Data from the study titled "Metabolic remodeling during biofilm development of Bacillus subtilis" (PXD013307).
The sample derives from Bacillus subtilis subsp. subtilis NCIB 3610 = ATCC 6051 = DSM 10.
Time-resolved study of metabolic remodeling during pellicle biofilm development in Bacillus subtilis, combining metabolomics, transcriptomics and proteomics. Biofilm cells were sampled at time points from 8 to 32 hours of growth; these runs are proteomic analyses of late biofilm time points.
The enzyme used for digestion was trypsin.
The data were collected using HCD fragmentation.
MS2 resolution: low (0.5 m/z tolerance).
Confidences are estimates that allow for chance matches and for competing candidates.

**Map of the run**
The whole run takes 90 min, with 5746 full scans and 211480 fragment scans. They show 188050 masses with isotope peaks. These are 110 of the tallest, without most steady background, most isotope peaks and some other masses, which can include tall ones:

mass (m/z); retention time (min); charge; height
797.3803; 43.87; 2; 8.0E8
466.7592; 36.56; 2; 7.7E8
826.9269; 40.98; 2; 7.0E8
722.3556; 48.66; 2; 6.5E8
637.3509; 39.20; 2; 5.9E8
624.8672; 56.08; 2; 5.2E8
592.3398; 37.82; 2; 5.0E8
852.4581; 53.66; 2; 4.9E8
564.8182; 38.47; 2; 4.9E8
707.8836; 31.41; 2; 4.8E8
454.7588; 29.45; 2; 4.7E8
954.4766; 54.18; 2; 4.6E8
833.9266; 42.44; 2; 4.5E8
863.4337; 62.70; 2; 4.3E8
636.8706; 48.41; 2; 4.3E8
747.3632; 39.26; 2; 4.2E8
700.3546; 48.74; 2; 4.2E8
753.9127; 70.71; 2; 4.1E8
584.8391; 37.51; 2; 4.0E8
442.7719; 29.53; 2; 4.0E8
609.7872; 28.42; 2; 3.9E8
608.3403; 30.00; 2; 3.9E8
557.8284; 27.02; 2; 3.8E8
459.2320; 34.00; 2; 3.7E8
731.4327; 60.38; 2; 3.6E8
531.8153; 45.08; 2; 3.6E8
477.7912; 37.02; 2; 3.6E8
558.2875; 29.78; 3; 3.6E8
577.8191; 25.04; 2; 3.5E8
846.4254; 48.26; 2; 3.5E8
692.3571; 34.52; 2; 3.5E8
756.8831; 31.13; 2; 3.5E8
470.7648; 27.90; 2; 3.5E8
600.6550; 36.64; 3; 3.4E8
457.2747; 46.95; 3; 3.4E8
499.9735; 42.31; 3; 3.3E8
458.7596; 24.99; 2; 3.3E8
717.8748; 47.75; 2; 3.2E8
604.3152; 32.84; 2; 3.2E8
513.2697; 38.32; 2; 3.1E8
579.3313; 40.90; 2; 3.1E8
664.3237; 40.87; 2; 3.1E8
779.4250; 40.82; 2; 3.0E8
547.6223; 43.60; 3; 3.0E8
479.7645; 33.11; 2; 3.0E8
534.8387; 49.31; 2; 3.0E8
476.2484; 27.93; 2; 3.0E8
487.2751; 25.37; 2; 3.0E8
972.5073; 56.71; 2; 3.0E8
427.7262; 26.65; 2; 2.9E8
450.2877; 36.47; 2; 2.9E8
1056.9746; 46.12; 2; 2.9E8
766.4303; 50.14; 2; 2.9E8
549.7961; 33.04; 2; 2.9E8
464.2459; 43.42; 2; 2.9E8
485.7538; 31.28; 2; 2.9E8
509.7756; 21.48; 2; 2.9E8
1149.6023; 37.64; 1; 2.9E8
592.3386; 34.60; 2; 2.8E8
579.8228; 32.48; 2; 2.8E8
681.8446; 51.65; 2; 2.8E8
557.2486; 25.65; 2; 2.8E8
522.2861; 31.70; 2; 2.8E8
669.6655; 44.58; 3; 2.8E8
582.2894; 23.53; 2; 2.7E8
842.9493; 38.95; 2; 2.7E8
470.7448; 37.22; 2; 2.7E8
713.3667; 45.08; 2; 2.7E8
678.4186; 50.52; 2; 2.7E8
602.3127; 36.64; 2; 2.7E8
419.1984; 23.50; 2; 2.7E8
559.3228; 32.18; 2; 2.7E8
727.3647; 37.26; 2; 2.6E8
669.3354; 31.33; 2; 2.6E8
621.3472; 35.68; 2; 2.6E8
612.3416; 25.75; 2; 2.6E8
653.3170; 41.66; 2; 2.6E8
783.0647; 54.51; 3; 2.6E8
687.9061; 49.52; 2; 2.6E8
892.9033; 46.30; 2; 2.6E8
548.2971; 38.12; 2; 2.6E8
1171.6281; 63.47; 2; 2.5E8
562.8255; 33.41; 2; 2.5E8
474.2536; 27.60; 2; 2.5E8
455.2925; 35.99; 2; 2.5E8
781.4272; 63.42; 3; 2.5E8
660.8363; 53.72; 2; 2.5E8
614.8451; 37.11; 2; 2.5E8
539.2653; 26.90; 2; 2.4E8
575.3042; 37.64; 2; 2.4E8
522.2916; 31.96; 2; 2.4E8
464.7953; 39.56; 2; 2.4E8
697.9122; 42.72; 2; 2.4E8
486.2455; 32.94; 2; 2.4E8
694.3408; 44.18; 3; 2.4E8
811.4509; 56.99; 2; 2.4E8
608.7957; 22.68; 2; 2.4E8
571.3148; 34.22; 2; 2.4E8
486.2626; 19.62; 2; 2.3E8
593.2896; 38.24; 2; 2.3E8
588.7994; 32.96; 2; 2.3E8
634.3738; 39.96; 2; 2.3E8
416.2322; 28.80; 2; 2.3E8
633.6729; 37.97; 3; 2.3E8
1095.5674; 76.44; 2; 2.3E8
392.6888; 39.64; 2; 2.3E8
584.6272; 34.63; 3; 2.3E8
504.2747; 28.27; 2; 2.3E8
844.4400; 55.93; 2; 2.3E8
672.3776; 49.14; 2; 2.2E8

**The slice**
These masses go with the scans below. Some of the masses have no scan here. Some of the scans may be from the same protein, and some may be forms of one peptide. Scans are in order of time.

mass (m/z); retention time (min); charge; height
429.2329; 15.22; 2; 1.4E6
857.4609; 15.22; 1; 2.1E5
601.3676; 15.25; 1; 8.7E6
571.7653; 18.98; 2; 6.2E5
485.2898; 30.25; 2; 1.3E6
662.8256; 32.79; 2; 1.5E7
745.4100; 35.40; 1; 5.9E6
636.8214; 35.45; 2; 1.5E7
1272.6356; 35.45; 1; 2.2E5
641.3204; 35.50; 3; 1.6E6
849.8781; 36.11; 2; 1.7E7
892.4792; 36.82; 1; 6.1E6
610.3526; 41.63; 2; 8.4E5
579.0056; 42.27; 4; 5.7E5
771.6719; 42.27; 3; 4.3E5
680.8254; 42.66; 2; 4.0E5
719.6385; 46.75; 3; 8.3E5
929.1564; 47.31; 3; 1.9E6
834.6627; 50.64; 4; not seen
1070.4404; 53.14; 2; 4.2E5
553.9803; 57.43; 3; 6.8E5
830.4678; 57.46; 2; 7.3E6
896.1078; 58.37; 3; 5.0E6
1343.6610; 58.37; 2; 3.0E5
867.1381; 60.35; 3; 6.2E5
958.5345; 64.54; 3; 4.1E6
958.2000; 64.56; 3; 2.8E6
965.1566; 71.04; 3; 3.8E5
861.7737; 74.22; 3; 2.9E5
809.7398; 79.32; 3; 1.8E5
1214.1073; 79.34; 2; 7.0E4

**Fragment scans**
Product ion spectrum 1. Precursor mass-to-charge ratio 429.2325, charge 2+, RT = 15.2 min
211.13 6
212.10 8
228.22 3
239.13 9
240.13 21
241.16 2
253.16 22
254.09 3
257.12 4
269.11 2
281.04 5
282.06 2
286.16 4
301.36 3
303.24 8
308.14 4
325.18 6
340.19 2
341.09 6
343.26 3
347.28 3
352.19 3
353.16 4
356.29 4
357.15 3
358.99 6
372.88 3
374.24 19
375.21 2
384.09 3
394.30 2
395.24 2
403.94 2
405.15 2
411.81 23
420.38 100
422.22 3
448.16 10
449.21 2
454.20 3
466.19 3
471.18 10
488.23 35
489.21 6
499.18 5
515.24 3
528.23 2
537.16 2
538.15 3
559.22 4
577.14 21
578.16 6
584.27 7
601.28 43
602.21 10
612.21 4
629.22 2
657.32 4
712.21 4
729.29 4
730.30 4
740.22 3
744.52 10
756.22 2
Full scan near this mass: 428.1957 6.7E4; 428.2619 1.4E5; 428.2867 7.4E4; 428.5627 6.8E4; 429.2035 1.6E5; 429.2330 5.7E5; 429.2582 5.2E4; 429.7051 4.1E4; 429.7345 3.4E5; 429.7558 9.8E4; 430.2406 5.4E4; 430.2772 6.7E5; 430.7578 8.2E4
Best match: QQLNAQR - firm
From: RsbT co-antagonist protein RsbRB (rsbRB, O34860)
Annotation:
303.24: y(2)+ +QR
374.24: y(3)+ +A
488.23: y(4)+ +N
601.28: y(5)+ +L
257.12: b(2)+ +QQ
286.16: y(2)-NH3+
471.18: y(4)-NH3+
239.13: b(2)-H2O+
240.13: b(2)-NH3+
352.19: b(3)-H2O+
353.16: b(3)-NH3+
466.19: b(4)-H2O+
537.16: b(5)-H2O+
420.38: precursor-H2O++
375.21: y(3)+ isotope
489.21: y(4)+ isotope
602.21: y(5)+ isotope

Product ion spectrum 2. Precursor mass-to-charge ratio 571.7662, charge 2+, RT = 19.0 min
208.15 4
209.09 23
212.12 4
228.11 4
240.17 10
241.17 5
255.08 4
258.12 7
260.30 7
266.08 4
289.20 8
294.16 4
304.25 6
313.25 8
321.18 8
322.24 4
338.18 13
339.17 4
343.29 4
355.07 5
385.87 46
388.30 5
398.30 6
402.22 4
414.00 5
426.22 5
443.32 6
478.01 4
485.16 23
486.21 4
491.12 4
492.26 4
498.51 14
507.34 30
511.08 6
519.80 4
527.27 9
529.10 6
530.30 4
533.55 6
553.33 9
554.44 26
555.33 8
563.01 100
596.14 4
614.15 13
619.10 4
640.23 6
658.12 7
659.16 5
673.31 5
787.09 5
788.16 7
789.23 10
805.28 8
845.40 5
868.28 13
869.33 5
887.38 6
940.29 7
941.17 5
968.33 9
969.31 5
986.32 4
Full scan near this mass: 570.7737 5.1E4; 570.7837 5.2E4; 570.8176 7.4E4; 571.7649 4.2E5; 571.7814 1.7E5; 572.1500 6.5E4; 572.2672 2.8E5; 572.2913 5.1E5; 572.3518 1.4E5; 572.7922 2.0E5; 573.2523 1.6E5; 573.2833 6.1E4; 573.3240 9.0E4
Best match: EQDREFYR - firm
From: RsbT co-antagonist protein RsbRB (rsbRB, O34860)
Annotation:
338.18: y(2)+ +YR
485.16: y(3)+ +F
614.15: y(4)+ +E
385.87: y(5)++ +R
507.34: y(7)++ +QD
258.12: b(2)+ +EQ
529.10: b(4)+ +DR
658.12: b(5)+ +E
805.28: b(6)+ +F
968.33: b(7)+ +Y
596.14: y(4)-H2O+
868.28: y(6)-NH3+
240.17: b(2)-H2O+
355.07: b(3)-H2O+
511.08: b(4)-H2O+
640.23: b(5)-H2O+
788.16: b(6)-NH3+
563.01: precursor-H2O++
486.21: y(3)+ isotope
869.33: y(6)-NH3+ isotope
969.31: b(7)+ isotope

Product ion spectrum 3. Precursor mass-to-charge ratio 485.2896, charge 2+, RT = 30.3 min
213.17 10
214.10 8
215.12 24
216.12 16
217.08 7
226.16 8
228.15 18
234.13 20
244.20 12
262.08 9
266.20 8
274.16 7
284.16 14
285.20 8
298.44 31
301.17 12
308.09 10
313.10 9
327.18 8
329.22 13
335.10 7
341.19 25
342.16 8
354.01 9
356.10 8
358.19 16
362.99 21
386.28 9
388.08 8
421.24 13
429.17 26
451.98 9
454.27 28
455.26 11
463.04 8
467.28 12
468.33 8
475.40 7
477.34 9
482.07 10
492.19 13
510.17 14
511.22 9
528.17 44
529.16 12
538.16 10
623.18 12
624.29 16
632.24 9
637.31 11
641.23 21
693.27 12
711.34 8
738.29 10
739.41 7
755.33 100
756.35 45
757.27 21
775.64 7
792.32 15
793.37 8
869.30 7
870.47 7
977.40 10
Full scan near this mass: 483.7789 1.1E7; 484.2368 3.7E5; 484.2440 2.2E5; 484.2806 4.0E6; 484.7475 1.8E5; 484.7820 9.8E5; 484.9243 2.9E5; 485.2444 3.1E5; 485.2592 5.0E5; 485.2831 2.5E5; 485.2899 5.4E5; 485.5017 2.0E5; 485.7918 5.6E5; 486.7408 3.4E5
Best match: TINIVAGGPK - firm
From: Thiamine pyrophosphokinase (thiN, O34664)
Annotation:
244.20: y(2)+ +PK
358.19: y(4)+ +GG
429.17: y(5)+ +A
528.17: y(6)+ +V
641.23: y(7)+ +I
755.33: y(8)+ +N
215.12: b(2)+ +TI
329.22: b(3)+ +N
226.16: y(2)-H2O+
284.16: y(3)-NH3+
341.19: y(4)-NH3+
624.29: y(7)-NH3+
301.17: y(3)+ or a(3)+
529.16: y(6)+ isotope
756.35: y(8)+ isotope

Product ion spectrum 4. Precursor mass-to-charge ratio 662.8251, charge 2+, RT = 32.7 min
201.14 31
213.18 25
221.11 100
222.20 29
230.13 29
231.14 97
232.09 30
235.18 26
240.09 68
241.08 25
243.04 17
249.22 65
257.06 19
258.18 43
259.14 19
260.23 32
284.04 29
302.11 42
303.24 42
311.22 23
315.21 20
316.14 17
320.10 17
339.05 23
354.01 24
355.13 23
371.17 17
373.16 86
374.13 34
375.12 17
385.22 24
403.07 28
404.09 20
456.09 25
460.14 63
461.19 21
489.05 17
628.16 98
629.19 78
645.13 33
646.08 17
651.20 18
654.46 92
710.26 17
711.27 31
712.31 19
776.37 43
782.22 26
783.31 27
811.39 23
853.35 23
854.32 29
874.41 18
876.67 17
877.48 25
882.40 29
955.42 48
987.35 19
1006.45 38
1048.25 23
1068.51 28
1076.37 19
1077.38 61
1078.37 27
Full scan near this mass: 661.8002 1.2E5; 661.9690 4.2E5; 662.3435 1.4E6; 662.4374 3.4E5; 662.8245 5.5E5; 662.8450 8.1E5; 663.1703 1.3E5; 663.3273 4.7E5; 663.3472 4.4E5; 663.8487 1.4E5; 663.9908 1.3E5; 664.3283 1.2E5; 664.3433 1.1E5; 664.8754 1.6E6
Best match: FTAETFPASPEK - firm
From: Cytochrome c oxidase subunit 3 (ctaE, P24012)
Annotation:
373.16: y(3)+ +PEK
460.14: y(4)+ +S
628.16: y(6)+ +PA
1076.37: y(10)+
249.22: b(2)+ +FT
320.10: b(3)+ +A
231.14: b(2)-H2O+
302.11: b(3)-H2O+
776.37: b(7)-H2O+
221.11: a(2)+
461.19: y(4)+ isotope

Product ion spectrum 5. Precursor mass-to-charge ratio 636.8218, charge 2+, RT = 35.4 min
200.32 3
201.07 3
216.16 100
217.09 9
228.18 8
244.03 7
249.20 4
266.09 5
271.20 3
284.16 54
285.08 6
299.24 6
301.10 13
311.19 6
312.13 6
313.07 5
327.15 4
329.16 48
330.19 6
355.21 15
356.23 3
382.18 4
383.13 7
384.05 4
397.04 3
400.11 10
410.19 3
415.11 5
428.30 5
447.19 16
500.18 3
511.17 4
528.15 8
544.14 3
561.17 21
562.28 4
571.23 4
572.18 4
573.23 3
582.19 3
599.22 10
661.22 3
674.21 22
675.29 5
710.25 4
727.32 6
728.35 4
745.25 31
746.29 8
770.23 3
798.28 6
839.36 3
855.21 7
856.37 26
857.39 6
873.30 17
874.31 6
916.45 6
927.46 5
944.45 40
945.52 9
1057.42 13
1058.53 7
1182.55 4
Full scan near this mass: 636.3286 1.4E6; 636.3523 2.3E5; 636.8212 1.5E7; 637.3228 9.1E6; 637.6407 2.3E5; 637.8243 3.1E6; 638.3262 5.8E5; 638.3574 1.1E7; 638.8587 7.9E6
Best match: TNLAQALNYHQ - firm
From: RsbT co-antagonist protein RsbRB (rsbRB, O34860)
Annotation:
284.16: y(2)+ +HQ
447.19: y(3)+ +Y
561.17: y(4)+ +N
674.21: y(5)+ +L
745.25: y(6)+ +A
873.30: y(7)+ +Q
944.45: y(8)+ +A
1057.42: y(9)+ +L
216.16: b(2)+ +TN
329.16: b(3)+ +L
400.11: b(4)+ +A
528.15: b(5)+ +Q
599.22: b(6)+ +A
266.09: y(2)-H2O+
544.14: y(4)-NH3+
856.37: y(7)-NH3+
311.19: b(3)-H2O+
312.13: b(3)-NH3+
382.18: b(4)-H2O+
383.13: b(4)-NH3+
511.17: b(5)-NH3+
582.19: b(6)-NH3+
301.10: a(3)+
500.18: a(5)+
571.23: a(6)+
562.28: y(4)+ isotope
675.29: y(5)+ isotope
746.29: y(6)+ isotope
857.39: y(7)-NH3+ isotope
874.31: y(7)+ isotope
945.52: y(8)+ isotope
1058.53: y(9)+ isotope

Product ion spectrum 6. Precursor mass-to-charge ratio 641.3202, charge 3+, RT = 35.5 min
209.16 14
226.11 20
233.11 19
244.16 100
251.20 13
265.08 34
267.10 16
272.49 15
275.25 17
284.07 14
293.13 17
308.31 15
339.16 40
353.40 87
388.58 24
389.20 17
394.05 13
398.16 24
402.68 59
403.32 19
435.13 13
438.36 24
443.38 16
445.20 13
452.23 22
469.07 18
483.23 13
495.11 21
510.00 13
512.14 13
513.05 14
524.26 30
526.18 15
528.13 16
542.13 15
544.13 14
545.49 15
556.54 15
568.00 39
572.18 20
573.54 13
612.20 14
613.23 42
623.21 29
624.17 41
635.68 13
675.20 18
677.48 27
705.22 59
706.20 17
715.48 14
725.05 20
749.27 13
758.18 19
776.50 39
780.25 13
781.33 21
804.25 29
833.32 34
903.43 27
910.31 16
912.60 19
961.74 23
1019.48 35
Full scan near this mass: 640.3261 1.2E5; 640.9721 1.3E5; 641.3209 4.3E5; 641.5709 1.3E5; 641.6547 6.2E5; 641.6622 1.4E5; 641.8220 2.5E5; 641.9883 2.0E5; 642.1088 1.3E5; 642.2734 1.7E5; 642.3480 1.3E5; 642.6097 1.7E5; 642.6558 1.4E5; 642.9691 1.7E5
Best match: MEHAVHVVWGTGGSMVPK - firm
From: Probable D-serine dehydratase (dsdA, P54555)
Annotation:
244.16: y(2)+ +PK
675.20: y(7)+
776.50: y(8)+ +T
833.32: y(9)+ +G
1019.48: y(10)+ +W
398.16: b(3)+ +MEH
469.07: b(4)+ +A
568.00: b(5)+ +V
705.22: b(6)+ +H
353.40: b(6)++
804.25: b(7)+ +V
402.68: b(7)++
903.43: b(8)+ +V
545.49: b(9)++ +W
624.17: b(11)++ +GT
725.05: b(14)++ +GGS
233.11: a(2)+
706.20: b(6)+ isotope

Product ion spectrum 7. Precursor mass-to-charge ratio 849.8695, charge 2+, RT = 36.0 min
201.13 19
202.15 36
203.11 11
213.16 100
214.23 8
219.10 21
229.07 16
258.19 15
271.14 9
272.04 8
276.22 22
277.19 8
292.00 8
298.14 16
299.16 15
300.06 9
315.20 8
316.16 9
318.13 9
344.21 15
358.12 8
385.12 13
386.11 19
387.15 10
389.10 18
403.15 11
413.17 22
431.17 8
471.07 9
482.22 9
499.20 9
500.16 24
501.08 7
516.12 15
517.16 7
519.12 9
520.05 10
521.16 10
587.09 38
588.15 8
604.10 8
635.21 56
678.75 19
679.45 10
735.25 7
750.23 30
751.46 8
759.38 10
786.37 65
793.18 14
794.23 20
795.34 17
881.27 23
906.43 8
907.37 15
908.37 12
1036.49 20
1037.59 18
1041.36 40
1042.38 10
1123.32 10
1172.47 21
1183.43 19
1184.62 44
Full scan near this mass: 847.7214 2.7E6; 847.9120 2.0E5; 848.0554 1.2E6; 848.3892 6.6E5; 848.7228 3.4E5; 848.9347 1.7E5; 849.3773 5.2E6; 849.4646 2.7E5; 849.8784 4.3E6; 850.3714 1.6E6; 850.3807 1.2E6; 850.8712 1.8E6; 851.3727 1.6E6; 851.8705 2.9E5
Best match: SNSNLFEIN[+0.9840]C[+57.0215]NEEK - fair or SNSNLFEINC[+57.0215]N[+0.9840]EEK - speculative
From: Immunity protein WapI (wapI, Q07836)
Annotation for the leading candidate:
276.22: y(2)+ +EK
679.45: y(5)+ +C[+57.0215]NE
794.23: y(6)+ +N[+0.9840]
907.37: y(7)+ +I
1036.49: y(8)+ +E
1183.43: y(9)+ +F
202.15: b(2)+ +SN
403.15: b(4)+ +SN
258.19: y(2)-H2O+
271.14: b(3)-H2O+
385.12: b(4)-H2O+
386.11: b(4)-NH3+
499.20: b(5)-NH3+

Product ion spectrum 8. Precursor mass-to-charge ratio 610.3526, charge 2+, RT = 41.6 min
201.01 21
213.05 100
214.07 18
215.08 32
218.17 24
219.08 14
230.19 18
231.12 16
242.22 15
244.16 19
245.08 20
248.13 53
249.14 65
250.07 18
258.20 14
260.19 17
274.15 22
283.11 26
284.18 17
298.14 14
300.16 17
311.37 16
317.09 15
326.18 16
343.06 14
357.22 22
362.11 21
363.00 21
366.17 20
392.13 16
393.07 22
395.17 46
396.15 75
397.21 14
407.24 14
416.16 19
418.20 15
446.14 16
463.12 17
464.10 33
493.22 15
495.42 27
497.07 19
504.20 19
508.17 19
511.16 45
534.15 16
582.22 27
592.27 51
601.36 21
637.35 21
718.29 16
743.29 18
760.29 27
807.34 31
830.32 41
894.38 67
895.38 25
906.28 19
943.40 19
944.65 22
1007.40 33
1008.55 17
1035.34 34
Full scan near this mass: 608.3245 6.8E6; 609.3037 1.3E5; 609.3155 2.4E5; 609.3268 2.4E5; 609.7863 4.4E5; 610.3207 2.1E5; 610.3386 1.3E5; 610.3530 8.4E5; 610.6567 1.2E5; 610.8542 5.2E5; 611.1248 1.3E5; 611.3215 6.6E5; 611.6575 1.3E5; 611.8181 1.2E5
Best match: VLISGIETM[+15.9949]IK - firm
From: Immunity protein WapI (wapI, Q07836)
Annotation:
260.19: y(2)+ +IK
407.24: y(3)+ +M[+15.9949]
508.17: y(4)+ +T
637.35: y(5)+ +E
807.34: y(7)+ +GI
894.38: y(8)+ +S
1007.40: y(9)+ +I
504.20: y(9)++
213.05: b(2)+ +VL
326.18: b(3)+ +I
395.17: b(4)-H2O+
298.14: a(3)+
601.36: precursor-H2O++
895.38: y(8)+ isotope
1008.55: y(9)+ isotope

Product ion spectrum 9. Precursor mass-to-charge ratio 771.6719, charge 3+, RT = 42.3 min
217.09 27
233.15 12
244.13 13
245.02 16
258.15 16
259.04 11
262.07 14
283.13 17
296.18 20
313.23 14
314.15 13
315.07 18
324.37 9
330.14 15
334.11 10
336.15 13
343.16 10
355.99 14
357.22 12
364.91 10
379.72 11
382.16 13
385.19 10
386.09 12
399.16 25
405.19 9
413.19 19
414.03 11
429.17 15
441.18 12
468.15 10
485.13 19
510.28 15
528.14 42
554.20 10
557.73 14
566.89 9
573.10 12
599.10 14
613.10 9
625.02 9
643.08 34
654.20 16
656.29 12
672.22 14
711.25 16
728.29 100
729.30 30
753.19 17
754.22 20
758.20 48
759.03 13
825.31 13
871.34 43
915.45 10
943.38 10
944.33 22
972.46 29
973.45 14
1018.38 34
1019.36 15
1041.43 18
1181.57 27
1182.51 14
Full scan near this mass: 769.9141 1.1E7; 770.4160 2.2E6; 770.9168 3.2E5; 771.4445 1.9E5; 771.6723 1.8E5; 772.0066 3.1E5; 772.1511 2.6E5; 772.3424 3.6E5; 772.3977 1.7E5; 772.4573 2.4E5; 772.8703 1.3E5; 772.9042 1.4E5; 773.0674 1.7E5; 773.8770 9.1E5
Best match: RQAEQDPFC[+57.0215]YFIDDEHSR - firm
From: Probable D-serine dehydratase (dsdA, P54555)
Annotation:
262.07: y(2)+ +SR
399.16: y(3)+ +H
528.14: y(4)+ +E
643.08: y(5)+ +D
758.20: y(6)+ +D
379.72: y(6)++
871.34: y(7)+ +I
1018.38: y(8)+ +F
1181.57: y(9)+ +Y
485.13: b(4)+
728.29: b(6)+ +QD
825.31: b(7)+ +P
413.19: b(7)++
972.46: b(8)+ +F
566.89: b(9)++ +C[+57.0215]
245.02: y(2)-NH3+
382.16: y(3)-NH3+
468.15: b(4)-NH3+
711.25: b(6)-NH3+
729.30: b(6)+ isotope
759.03: y(6)+ isotope
973.45: b(8)+ isotope
1019.36: y(8)+ isotope
1182.51: y(9)+ isotope

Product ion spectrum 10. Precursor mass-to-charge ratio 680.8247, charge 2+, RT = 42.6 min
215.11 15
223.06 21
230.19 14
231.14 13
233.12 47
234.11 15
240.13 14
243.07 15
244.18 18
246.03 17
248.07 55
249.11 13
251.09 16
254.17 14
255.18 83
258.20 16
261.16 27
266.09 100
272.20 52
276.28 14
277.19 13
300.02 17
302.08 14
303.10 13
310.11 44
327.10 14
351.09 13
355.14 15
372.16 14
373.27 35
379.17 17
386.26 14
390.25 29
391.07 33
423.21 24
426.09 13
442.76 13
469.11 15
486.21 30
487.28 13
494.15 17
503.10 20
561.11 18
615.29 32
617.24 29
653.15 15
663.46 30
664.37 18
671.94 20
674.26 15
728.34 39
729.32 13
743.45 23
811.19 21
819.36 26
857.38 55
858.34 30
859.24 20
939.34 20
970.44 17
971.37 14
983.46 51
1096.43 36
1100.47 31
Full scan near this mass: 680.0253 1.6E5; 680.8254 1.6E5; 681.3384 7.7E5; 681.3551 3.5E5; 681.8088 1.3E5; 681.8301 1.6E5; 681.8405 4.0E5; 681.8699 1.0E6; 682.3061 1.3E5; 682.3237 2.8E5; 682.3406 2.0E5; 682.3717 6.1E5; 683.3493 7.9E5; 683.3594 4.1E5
Best match: DDC[+57.0215]IELELTPR - fair or DDC[+57.0215]LELELTPR - speculative
From: Immunity protein WapI (wapI, Q07836)
Annotation for the leading candidate:
272.20: y(2)+ +PR
373.27: y(3)+ +T
486.21: y(4)+ +L
615.29: y(5)+ +E
728.34: y(6)+ +L
857.38: y(7)+ +E
391.07: b(3)+ +DDC[+57.0215]
254.17: y(2)-H2O+
355.14: y(3)-H2O+
970.44: y(8)+ or b(8)-H2O+
671.94: precursor-H2O++
487.28: y(4)+ isotope
729.32: y(6)+ isotope
858.34: y(7)+ isotope

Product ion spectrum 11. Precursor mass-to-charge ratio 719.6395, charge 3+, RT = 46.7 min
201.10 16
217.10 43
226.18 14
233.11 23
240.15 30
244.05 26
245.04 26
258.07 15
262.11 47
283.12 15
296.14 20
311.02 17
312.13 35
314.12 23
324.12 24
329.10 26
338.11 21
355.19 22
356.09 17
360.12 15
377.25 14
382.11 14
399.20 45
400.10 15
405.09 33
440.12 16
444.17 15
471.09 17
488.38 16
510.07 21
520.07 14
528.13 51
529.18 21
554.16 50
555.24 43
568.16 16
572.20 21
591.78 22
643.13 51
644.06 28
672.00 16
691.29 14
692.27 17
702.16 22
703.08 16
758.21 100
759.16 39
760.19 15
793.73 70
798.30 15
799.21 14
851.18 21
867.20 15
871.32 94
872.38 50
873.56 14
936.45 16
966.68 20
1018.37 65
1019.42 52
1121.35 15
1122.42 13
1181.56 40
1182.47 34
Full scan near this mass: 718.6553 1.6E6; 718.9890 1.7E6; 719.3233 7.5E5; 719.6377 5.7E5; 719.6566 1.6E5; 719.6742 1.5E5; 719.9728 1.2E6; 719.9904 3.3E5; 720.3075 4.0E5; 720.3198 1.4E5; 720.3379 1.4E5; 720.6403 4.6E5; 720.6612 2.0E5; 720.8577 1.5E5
Relative to scan 9, the neutral mass is about 156.10 Da lighter. The peaks in common include that scan's y(2)+, y(3)+, y(4)+, y(5)+, y(6)+, y(7)+, y(8)+ and y(9)+. Shifted by that mass: that scan's b(4)+ to 329.10 (b(3)+ here), b(6)+ to 572.20 (b(5)+ here).
Best match: QAEQDPFC[+57.0215]YFIDDEHSR - firm
From: Probable D-serine dehydratase (dsdA, P54555)
Annotation:
262.11: y(2)+ +SR
399.20: y(3)+ +H
528.13: y(4)+ +E
643.13: y(5)+ +D
758.21: y(6)+ +D
871.32: y(7)+ +I
1018.37: y(8)+ +F
1181.56: y(9)+ +Y
793.73: y(12)++ +PFC[+57.0215]
329.10: b(3)+ +QAE
572.20: b(5)+ +QD
244.05: y(2)-H2O+
382.11: y(3)-NH3+
311.02: b(3)-H2O+
440.12: b(4)-NH3+
554.16: b(5)-H2O+
798.30: b(7)-H2O+
1121.35: b(9)-H2O+
691.29: b(11)-H2O++
400.10: y(3)+ isotope
529.18: y(4)+ isotope
644.06: y(5)+ isotope
759.16: y(6)+ isotope
872.38: y(7)+ isotope
1019.42: y(8)+ isotope
1122.42: b(9)-H2O+ isotope
1182.47: y(9)+ isotope

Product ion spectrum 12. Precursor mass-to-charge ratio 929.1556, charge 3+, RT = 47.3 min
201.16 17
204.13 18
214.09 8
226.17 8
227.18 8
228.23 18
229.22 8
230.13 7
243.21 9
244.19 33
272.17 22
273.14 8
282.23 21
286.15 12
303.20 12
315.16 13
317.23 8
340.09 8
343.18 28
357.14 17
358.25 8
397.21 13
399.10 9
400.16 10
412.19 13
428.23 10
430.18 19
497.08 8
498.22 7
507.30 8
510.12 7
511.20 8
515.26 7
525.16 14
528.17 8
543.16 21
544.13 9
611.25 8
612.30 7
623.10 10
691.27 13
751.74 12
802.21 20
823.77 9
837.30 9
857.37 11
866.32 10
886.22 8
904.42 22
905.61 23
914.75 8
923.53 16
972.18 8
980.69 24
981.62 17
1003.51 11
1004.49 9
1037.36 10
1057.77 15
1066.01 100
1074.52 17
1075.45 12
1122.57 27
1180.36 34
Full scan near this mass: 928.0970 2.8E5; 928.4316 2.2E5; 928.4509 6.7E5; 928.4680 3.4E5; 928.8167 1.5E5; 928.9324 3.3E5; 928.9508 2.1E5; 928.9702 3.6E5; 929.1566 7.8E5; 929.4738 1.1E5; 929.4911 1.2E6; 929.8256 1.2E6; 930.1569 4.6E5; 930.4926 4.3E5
Best match: ISVQDIGLDNQTAADGLAVGRPSGFVGK - firm
From: Probable D-serine dehydratase (dsdA, P54555)
Annotation:
204.13: y(2)+ +GK
303.20: y(3)+ +V
507.30: y(5)+ +GF
691.27: y(7)+ +PS
904.42: y(9)+ +GR
1003.51: y(10)+ +V
1074.52: y(11)+ +A
802.21: y(17)++
980.69: y(20)++ +DNQ
1066.01: y(22)++ +GL
1122.57: y(23)++ +I
201.16: b(2)+ +IS
428.23: b(4)+ +VQ
543.16: b(5)+ +D
528.17: b(10)++
286.15: y(3)-NH3+
525.16: b(5)-H2O+
272.17: a(3)+
400.16: a(4)+
515.26: a(5)+
1037.36: b(10)-H2O+ or y(21)++
544.13: b(5)+ isotope
1075.45: y(11)+ isotope

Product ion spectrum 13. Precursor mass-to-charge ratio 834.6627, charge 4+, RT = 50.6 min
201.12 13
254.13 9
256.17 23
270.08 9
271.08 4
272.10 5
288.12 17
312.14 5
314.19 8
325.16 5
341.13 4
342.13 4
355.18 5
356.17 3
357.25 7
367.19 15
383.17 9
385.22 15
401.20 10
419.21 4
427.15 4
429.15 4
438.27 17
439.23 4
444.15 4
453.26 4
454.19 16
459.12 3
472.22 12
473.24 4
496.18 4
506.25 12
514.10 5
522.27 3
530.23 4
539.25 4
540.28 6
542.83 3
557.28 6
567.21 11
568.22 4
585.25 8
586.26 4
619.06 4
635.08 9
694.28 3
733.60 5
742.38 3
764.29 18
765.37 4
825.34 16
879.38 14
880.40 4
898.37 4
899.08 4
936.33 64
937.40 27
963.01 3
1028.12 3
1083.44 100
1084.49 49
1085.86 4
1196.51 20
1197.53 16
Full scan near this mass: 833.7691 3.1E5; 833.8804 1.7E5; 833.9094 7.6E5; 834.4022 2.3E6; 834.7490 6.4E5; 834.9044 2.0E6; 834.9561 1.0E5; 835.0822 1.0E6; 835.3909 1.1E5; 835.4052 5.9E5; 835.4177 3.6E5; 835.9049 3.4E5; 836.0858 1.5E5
Best match: no confident match

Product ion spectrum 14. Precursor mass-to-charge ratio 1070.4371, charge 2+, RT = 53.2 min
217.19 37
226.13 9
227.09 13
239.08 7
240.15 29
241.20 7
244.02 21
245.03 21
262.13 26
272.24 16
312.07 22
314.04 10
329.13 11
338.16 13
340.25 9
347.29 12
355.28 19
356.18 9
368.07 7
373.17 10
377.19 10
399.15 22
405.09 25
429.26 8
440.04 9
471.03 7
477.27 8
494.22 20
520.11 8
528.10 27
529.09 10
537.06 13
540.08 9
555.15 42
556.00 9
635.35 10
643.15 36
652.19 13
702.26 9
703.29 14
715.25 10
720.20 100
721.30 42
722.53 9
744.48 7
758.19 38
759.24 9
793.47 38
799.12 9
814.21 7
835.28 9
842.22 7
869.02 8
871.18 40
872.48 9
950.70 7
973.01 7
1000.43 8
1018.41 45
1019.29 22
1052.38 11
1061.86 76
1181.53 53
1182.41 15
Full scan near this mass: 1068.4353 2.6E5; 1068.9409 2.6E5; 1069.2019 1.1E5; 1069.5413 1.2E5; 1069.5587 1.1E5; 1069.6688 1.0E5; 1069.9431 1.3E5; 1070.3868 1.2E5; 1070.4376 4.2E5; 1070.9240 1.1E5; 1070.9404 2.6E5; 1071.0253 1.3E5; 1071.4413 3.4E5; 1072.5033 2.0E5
Against scan 11, the neutral mass is about 17.04 Da lighter. Recurring here: scan 11's y(3)+, y(4)+, y(5)+, y(6)+, y(7)+, y(8)+, y(9)+ and y(12)++. Shifted by that mass: that scan's b(3)+ to 312.07, b(5)+ to 555.15.
Best match: [-17.0265]-QAEQDPFC[+57.0215]YFIDDEHSR - firm
From: Probable D-serine dehydratase (dsdA, P54555)
Annotation:
262.13: y(2)+ +SR
399.15: y(3)+ +H
528.10: y(4)+ +E
643.15: y(5)+ +D
758.19: y(6)+ +D
871.18: y(7)+ +I
1018.41: y(8)+ +F
1181.53: y(9)+ +Y
793.47: y(12)++ +PFC[+57.0215]
312.07: b(3)+ +[-17.0265]-QAE
440.04: b(4)+ +Q
555.15: b(5)+ +D
652.19: b(6)+ +P
1000.43: y(8)-H2O+
537.06: b(5)-H2O+
1061.86: precursor-H2O++
529.09: y(4)+ isotope
556.00: b(5)+ isotope
759.24: y(6)+ isotope
1019.29: y(8)+ isotope
1182.41: y(9)+ isotope

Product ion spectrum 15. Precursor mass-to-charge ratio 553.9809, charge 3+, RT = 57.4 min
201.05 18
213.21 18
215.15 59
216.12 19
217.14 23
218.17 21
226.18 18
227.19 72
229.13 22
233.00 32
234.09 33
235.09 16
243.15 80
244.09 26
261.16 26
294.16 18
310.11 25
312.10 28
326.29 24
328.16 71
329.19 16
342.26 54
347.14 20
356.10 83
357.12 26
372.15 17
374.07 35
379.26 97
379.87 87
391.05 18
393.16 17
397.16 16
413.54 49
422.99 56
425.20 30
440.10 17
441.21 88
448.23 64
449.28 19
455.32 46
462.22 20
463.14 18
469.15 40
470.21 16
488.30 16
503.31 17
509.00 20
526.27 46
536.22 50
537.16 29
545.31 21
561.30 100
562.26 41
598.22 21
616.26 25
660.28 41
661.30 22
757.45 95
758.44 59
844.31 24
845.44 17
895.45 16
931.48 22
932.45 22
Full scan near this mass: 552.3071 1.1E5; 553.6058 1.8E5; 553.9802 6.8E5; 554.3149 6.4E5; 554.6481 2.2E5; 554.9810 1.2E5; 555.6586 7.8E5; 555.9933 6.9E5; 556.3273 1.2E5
Best match: EMILELSSPVITLSK - firm
From: RsbT co-antagonist protein RsbRB (rsbRB, O34860)
Annotation:
234.09: y(2)+ +SK
347.14: y(3)+ +L
448.23: y(4)+ +T
561.30: y(5)+ +I
660.28: y(6)+ +V
379.26: y(7)++ +P
422.99: y(8)++ +S
931.48: y(9)+ +S
261.16: b(2)+ +EM
374.07: b(3)+ +I
616.26: b(5)+ +LE
356.10: b(3)-H2O+
469.15: b(4)-H2O+
233.00: a(2)+
757.45: y(7)+ or b(14)++
357.12: b(3)-H2O+ isotope
449.28: y(4)+ isotope
470.21: b(4)-H2O+ isotope
562.26: y(5)+ isotope
661.30: y(6)+ isotope

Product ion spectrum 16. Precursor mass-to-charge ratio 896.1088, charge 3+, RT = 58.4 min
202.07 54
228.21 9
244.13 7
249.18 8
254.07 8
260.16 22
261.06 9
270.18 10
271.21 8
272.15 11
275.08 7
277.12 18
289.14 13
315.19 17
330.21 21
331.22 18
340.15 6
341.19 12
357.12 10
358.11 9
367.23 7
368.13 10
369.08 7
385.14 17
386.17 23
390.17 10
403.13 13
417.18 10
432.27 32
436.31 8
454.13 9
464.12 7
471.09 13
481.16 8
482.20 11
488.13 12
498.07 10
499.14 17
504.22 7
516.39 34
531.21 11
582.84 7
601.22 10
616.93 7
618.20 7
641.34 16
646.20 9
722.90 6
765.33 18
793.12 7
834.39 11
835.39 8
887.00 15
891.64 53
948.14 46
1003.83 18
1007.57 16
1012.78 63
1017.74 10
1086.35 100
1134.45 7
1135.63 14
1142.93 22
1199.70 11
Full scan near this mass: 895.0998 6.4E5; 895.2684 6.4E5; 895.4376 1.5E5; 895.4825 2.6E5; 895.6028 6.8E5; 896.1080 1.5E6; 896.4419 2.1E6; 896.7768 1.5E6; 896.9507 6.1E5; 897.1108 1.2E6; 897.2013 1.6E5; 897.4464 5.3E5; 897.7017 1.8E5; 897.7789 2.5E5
Best match: SNSNLFEINC[+57.0215]NEEKLESFVTALK - firm
From: Immunity protein WapI (wapI, Q07836)
Annotation:
260.16: y(2)+ +LK
331.22: y(3)+ +A
432.27: y(4)+ +T
531.21: y(5)+ +V
765.33: y(7)+ +SF
1007.57: y(9)+ +LE
504.22: y(9)++
1135.63: y(10)+ +K
834.39: y(14)++
891.64: y(15)++ +N
948.14: y(16)++ +I
1012.78: y(17)++ +E
1086.35: y(18)++ +F
1142.93: y(19)++ +L
1199.70: y(20)++ +N
202.07: b(2)+ +SN
289.14: b(3)+ +S
403.13: b(4)+ +N
516.39: b(5)+ +L
272.15: b(3)-NH3+
385.14: b(4)-H2O+
386.17: b(4)-NH3+
499.14: b(5)-NH3+
646.20: b(6)-NH3+

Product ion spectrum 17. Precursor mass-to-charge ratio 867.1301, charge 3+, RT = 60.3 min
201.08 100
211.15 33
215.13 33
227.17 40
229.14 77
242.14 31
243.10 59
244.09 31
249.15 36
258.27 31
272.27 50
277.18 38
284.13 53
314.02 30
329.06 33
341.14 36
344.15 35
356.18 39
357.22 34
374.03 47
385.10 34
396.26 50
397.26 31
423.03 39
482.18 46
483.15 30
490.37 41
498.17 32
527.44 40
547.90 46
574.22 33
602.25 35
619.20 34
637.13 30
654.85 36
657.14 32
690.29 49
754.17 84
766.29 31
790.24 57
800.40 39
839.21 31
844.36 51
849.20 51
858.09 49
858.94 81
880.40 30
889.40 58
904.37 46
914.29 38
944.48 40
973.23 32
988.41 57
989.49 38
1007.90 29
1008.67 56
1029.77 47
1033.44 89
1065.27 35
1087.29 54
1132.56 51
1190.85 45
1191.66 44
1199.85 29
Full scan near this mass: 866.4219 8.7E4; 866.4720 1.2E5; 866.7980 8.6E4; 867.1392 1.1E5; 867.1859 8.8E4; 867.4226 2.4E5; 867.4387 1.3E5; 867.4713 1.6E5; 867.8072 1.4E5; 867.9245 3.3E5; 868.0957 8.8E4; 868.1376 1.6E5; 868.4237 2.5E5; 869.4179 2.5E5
Best match: unknown

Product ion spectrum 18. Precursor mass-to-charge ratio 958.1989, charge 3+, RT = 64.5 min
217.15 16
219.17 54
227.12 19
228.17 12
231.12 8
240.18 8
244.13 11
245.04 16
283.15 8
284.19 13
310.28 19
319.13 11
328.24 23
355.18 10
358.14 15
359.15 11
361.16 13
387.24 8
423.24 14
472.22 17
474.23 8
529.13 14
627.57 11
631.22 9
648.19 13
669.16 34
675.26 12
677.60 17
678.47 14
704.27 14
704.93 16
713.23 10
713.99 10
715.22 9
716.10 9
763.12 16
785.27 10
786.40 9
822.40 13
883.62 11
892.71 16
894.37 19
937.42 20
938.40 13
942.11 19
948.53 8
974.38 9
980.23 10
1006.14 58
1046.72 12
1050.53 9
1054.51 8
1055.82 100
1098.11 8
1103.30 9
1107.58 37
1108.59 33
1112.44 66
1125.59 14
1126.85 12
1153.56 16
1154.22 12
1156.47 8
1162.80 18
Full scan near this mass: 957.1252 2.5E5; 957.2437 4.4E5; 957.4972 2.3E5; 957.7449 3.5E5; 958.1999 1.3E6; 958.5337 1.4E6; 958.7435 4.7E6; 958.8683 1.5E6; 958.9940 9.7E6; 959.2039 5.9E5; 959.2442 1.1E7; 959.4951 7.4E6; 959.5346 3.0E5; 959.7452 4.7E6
Best match: STLSGIRPEIAQTAVQLGIDFSNITIK - firm
From: RsbT co-antagonist protein RsbRB (rsbRB, O34860)
Annotation:
361.16: y(3)+ +TIK
474.23: y(4)+ +I
675.26: y(6)+ +SN
822.40: y(7)+ +F
937.42: y(8)+ +D
1050.53: y(9)+ +I
1107.58: y(10)+ +G
358.14: b(7)++
1054.51: b(10)+ +PEI
1125.59: b(11)+ +A
627.57: b(12)++ +Q
713.23: b(14)++ +TA
763.12: b(15)++ +V
883.62: b(17)++ +QL
284.19: b(3)-H2O+
669.16: b(13)-H2O++
938.40: y(8)+ isotope

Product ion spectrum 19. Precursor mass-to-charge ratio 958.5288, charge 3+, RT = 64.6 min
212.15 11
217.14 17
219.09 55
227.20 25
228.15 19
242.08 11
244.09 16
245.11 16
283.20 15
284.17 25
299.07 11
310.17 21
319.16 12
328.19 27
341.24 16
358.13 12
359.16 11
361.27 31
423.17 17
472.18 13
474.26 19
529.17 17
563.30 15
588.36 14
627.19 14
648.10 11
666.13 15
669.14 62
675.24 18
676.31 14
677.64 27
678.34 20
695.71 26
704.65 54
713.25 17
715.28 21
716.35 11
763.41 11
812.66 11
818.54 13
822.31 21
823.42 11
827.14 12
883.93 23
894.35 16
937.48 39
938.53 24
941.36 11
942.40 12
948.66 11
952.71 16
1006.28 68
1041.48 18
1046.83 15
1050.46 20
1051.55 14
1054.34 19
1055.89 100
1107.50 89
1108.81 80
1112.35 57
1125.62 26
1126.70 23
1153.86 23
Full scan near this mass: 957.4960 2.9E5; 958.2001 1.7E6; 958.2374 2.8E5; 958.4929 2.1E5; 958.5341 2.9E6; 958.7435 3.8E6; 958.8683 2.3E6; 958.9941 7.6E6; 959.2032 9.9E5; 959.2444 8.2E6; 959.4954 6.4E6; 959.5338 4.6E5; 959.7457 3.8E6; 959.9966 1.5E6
Best match: STLSGIRPEIAQTAVQ[+0.9840]LGIDFSNITIK - speculative or STLSGIRPEIAQ[+0.9840]TAVQLGIDFSNITIK - speculative or STLSGIRPEIAQTAVQLGIDFSNITIK selected as M+1 - speculative or STLSGIRPEIAQTAVQLGIDFSN[+0.9840]ITIK - speculative
From: RsbT co-antagonist protein RsbRB (rsbRB, O34860), if the peptide is right
Annotation for the leading candidate:
361.27: y(3)+ +TIK
474.26: y(4)+ +I
588.36: y(5)+ +N
675.24: y(6)+ +S
822.31: y(7)+ +F
937.48: y(8)+ +D
1050.46: y(9)+ +I
1107.50: y(10)+ +G
715.28: b(7)+
358.13: b(7)++
941.36: b(9)+ +PE
1054.34: b(10)+ +I
1125.62: b(11)+ +A
563.30: b(11)++
677.64: b(13)++ +QT
713.25: b(14)++ +A
883.93: b(17)++ +VQ[+0.9840]L
242.08: y(2)-H2O+
818.54: b(16)-H2O++
952.71: precursor-H2O+++
716.35: b(7)+ isotope
823.42: y(7)+ isotope
938.53: y(8)+ isotope
1051.55: y(9)+ isotope
1126.70: b(11)+ isotope

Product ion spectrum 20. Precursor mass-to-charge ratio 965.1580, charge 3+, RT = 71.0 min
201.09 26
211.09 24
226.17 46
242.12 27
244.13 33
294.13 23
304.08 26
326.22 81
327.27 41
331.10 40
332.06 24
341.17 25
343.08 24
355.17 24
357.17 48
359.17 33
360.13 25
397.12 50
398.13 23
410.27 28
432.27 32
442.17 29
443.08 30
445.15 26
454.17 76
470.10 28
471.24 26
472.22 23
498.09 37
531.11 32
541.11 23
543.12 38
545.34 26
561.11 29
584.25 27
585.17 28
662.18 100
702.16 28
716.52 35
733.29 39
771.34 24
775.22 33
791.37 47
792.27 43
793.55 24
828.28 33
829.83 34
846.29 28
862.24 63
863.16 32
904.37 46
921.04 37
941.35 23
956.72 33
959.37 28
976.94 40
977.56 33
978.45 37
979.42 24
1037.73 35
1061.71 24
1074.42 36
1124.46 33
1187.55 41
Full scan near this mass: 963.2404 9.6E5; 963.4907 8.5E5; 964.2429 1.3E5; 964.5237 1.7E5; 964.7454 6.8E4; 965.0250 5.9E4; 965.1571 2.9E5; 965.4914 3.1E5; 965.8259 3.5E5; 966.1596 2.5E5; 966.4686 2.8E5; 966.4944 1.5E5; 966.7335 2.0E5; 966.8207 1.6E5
Best match: GTVTLLDAGIIPVEAFGDFDSITEQER - firm
From: Thiamine pyrophosphokinase (thiN, O34664)
Annotation:
304.08: y(2)+ +ER
432.27: y(3)+ +Q
561.11: y(4)+ +E
662.18: y(5)+ +T
775.22: y(6)+ +I
862.24: y(7)+ +S
1124.46: y(9)+ +FD
976.94: y(17)++
1061.71: y(19)++ +GI
359.17: b(4)+
585.17: b(6)+ +LL
771.34: b(8)+ +DA
828.28: b(9)+ +G
941.35: b(10)+ +I
341.17: b(4)-H2O+
454.17: b(5)-H2O+
863.16: y(7)+ isotope

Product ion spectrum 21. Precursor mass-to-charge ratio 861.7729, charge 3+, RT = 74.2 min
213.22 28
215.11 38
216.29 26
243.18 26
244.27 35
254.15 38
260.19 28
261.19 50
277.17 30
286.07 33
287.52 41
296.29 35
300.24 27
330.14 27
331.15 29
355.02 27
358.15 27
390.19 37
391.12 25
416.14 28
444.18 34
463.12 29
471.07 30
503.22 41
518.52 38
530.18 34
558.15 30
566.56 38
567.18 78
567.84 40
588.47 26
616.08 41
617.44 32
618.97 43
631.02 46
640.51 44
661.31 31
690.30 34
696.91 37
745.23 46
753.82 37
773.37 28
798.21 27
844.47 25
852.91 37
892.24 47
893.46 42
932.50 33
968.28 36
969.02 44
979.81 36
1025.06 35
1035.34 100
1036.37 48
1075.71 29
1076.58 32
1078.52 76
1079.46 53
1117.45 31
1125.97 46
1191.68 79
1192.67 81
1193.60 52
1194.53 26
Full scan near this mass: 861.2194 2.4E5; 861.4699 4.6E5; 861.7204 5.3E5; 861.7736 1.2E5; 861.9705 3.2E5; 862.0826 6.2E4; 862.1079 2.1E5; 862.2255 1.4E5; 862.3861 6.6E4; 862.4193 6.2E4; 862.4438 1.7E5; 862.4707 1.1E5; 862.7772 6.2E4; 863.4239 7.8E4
Best match: RYQELDDDPFILSVFELLENK - firm
From: Immunity protein WapI (wapI, Q07836)
Annotation:
261.19: y(2)+ +NK
390.19: y(3)+ +E
503.22: y(4)+ +L
616.08: y(5)+ +L
745.23: y(6)+ +E
892.24: y(7)+ +F
1078.52: y(9)+ +SV
1191.68: y(10)+ +L
690.30: b(5)+
1035.34: b(8)+ +DDD
640.51: b(10)++ +PF
696.91: b(11)++ +I
753.82: b(12)++ +L
243.18: y(2)-H2O+ or y(4)-H2O++
1036.37: b(8)+ isotope
1079.46: y(9)+ isotope

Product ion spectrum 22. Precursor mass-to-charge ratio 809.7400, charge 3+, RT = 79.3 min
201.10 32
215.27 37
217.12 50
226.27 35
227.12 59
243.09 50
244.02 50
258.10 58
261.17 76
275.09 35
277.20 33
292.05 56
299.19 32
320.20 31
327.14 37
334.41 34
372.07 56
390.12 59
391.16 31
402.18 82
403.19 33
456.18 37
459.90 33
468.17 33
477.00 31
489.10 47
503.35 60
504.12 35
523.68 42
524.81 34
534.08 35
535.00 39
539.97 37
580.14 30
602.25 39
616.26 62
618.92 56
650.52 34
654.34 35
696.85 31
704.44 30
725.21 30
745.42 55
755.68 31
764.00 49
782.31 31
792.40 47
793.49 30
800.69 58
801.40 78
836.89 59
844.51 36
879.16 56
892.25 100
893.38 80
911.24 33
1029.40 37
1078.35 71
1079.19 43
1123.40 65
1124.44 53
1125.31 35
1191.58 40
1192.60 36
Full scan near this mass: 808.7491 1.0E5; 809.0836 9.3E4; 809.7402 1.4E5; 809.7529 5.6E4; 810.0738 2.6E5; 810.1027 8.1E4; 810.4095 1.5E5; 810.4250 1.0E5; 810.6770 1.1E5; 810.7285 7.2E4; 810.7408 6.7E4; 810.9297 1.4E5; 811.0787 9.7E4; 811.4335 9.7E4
Compared with scan 21, this peptide measures about 156.10 Da lighter. The peaks in common include that scan's y(2)+, y(3)+, y(4)+, y(5)+, y(6)+, y(7)+, y(9)+ and y(10)+. Moved by the same mass, divided by the ion's charge: that scan's b(5)+ to 534.08 (b(4)+ here), b(8)+ to 879.16 (b(7)+ here), b(11)++ to 618.92 (b(10)++ here).
Best match: YQELDDDPFILSVFELLENK - firm
From: Immunity protein WapI (wapI, Q07836)
Annotation:
261.17: y(2)+ +NK
390.12: y(3)+ +E
503.35: y(4)+ +L
616.26: y(5)+ +L
745.42: y(6)+ +E
892.25: y(7)+ +F
1078.35: y(9)+ +SV
1191.58: y(10)+ +L
292.05: b(2)+ +YQ
534.08: b(4)+ +EL
879.16: b(7)+ +DDD
1123.40: b(9)+ +PF
618.92: b(10)++ +I
243.09: y(2)-H2O+
1079.19: y(9)+ isotope
1124.44: b(9)+ isotope
1192.60: y(10)+ isotope

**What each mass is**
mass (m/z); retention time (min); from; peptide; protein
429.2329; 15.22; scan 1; QQLNAQR; rsbRB
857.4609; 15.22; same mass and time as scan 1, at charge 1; QQLNAQR; rsbRB
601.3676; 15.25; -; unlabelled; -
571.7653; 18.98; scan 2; EQDREFYR; rsbRB
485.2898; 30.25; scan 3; TINIVAGGPK; thiN
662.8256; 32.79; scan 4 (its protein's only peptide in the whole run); FTAETFPASPEK; ctaE (rests on one peptide)
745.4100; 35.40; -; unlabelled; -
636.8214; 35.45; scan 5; TNLAQALNYHQ; rsbRB
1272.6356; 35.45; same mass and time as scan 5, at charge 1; TNLAQALNYHQ; rsbRB
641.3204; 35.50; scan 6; MEHAVHVVWGTGGSMVPK; dsdA
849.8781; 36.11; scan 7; SNSNLFEIN[+0.9840]C[+57.0215]NEEK (site uncertain); wapI
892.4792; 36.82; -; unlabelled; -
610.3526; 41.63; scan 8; VLISGIETM[+15.9949]IK; wapI
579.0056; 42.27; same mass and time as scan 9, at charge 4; RQAEQDPFC[+57.0215]YFIDDEHSR; dsdA
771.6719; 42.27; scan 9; RQAEQDPFC[+57.0215]YFIDDEHSR; dsdA
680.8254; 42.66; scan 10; DDC[+57.0215]IELELTPR (I or L uncertain); wapI
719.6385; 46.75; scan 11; QAEQDPFC[+57.0215]YFIDDEHSR; dsdA
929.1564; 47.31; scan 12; ISVQDIGLDNQTAADGLAVGRPSGFVGK; dsdA
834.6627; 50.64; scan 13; unlabelled; -
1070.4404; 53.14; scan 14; [-17.0265]-QAEQDPFC[+57.0215]YFIDDEHSR; dsdA
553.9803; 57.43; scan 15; EMILELSSPVITLSK; rsbRB
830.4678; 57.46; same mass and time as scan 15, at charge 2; EMILELSSPVITLSK; rsbRB
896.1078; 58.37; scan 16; SNSNLFEINC[+57.0215]NEEKLESFVTALK; wapI
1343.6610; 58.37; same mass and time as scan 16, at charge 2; SNSNLFEINC[+57.0215]NEEKLESFVTALK; wapI
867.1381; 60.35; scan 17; unlabelled; -
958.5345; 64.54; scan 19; STLSGIRPEIAQTAVQ[+0.9840]LGIDFSNITIK (only a guess); rsbRB, if the peptide is right
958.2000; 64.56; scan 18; STLSGIRPEIAQTAVQLGIDFSNITIK; rsbRB
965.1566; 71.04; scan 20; GTVTLLDAGIIPVEAFGDFDSITEQER; thiN
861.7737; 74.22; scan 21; RYQELDDDPFILSVFELLENK; wapI
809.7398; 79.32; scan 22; YQELDDDPFILSVFELLENK; wapI
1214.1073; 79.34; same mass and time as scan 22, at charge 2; YQELDDDPFILSVFELLENK; wapI

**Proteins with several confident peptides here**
- Scans 1, 2, 5, 15 and 18: 5 peptides of RsbT co-antagonist protein RsbRB (rsbRB, O34860). These scans cover residues 48-55, 152-173 and 240-277 of its 277 residues. Scan 19 may belong here too.
- Scans 3 and 20: 2 peptides of Thiamine pyrophosphokinase (thiN, O34664). These scans cover residues 3-12 and 34-60 of its 214 residues.
- Scans 6, 9, 11, 12 and 14: 4 peptides of Probable D-serine dehydratase (dsdA, P54555). These scans cover residues 224-241, 323-350 and 411-428 of its 448 residues.
- Scans 7, 8, 10, 16, 21 and 22: 6 peptides of Immunity protein WapI (wapI, Q07836). These scans cover residues 6-37, 55-65 and 107-129 of its 142 residues.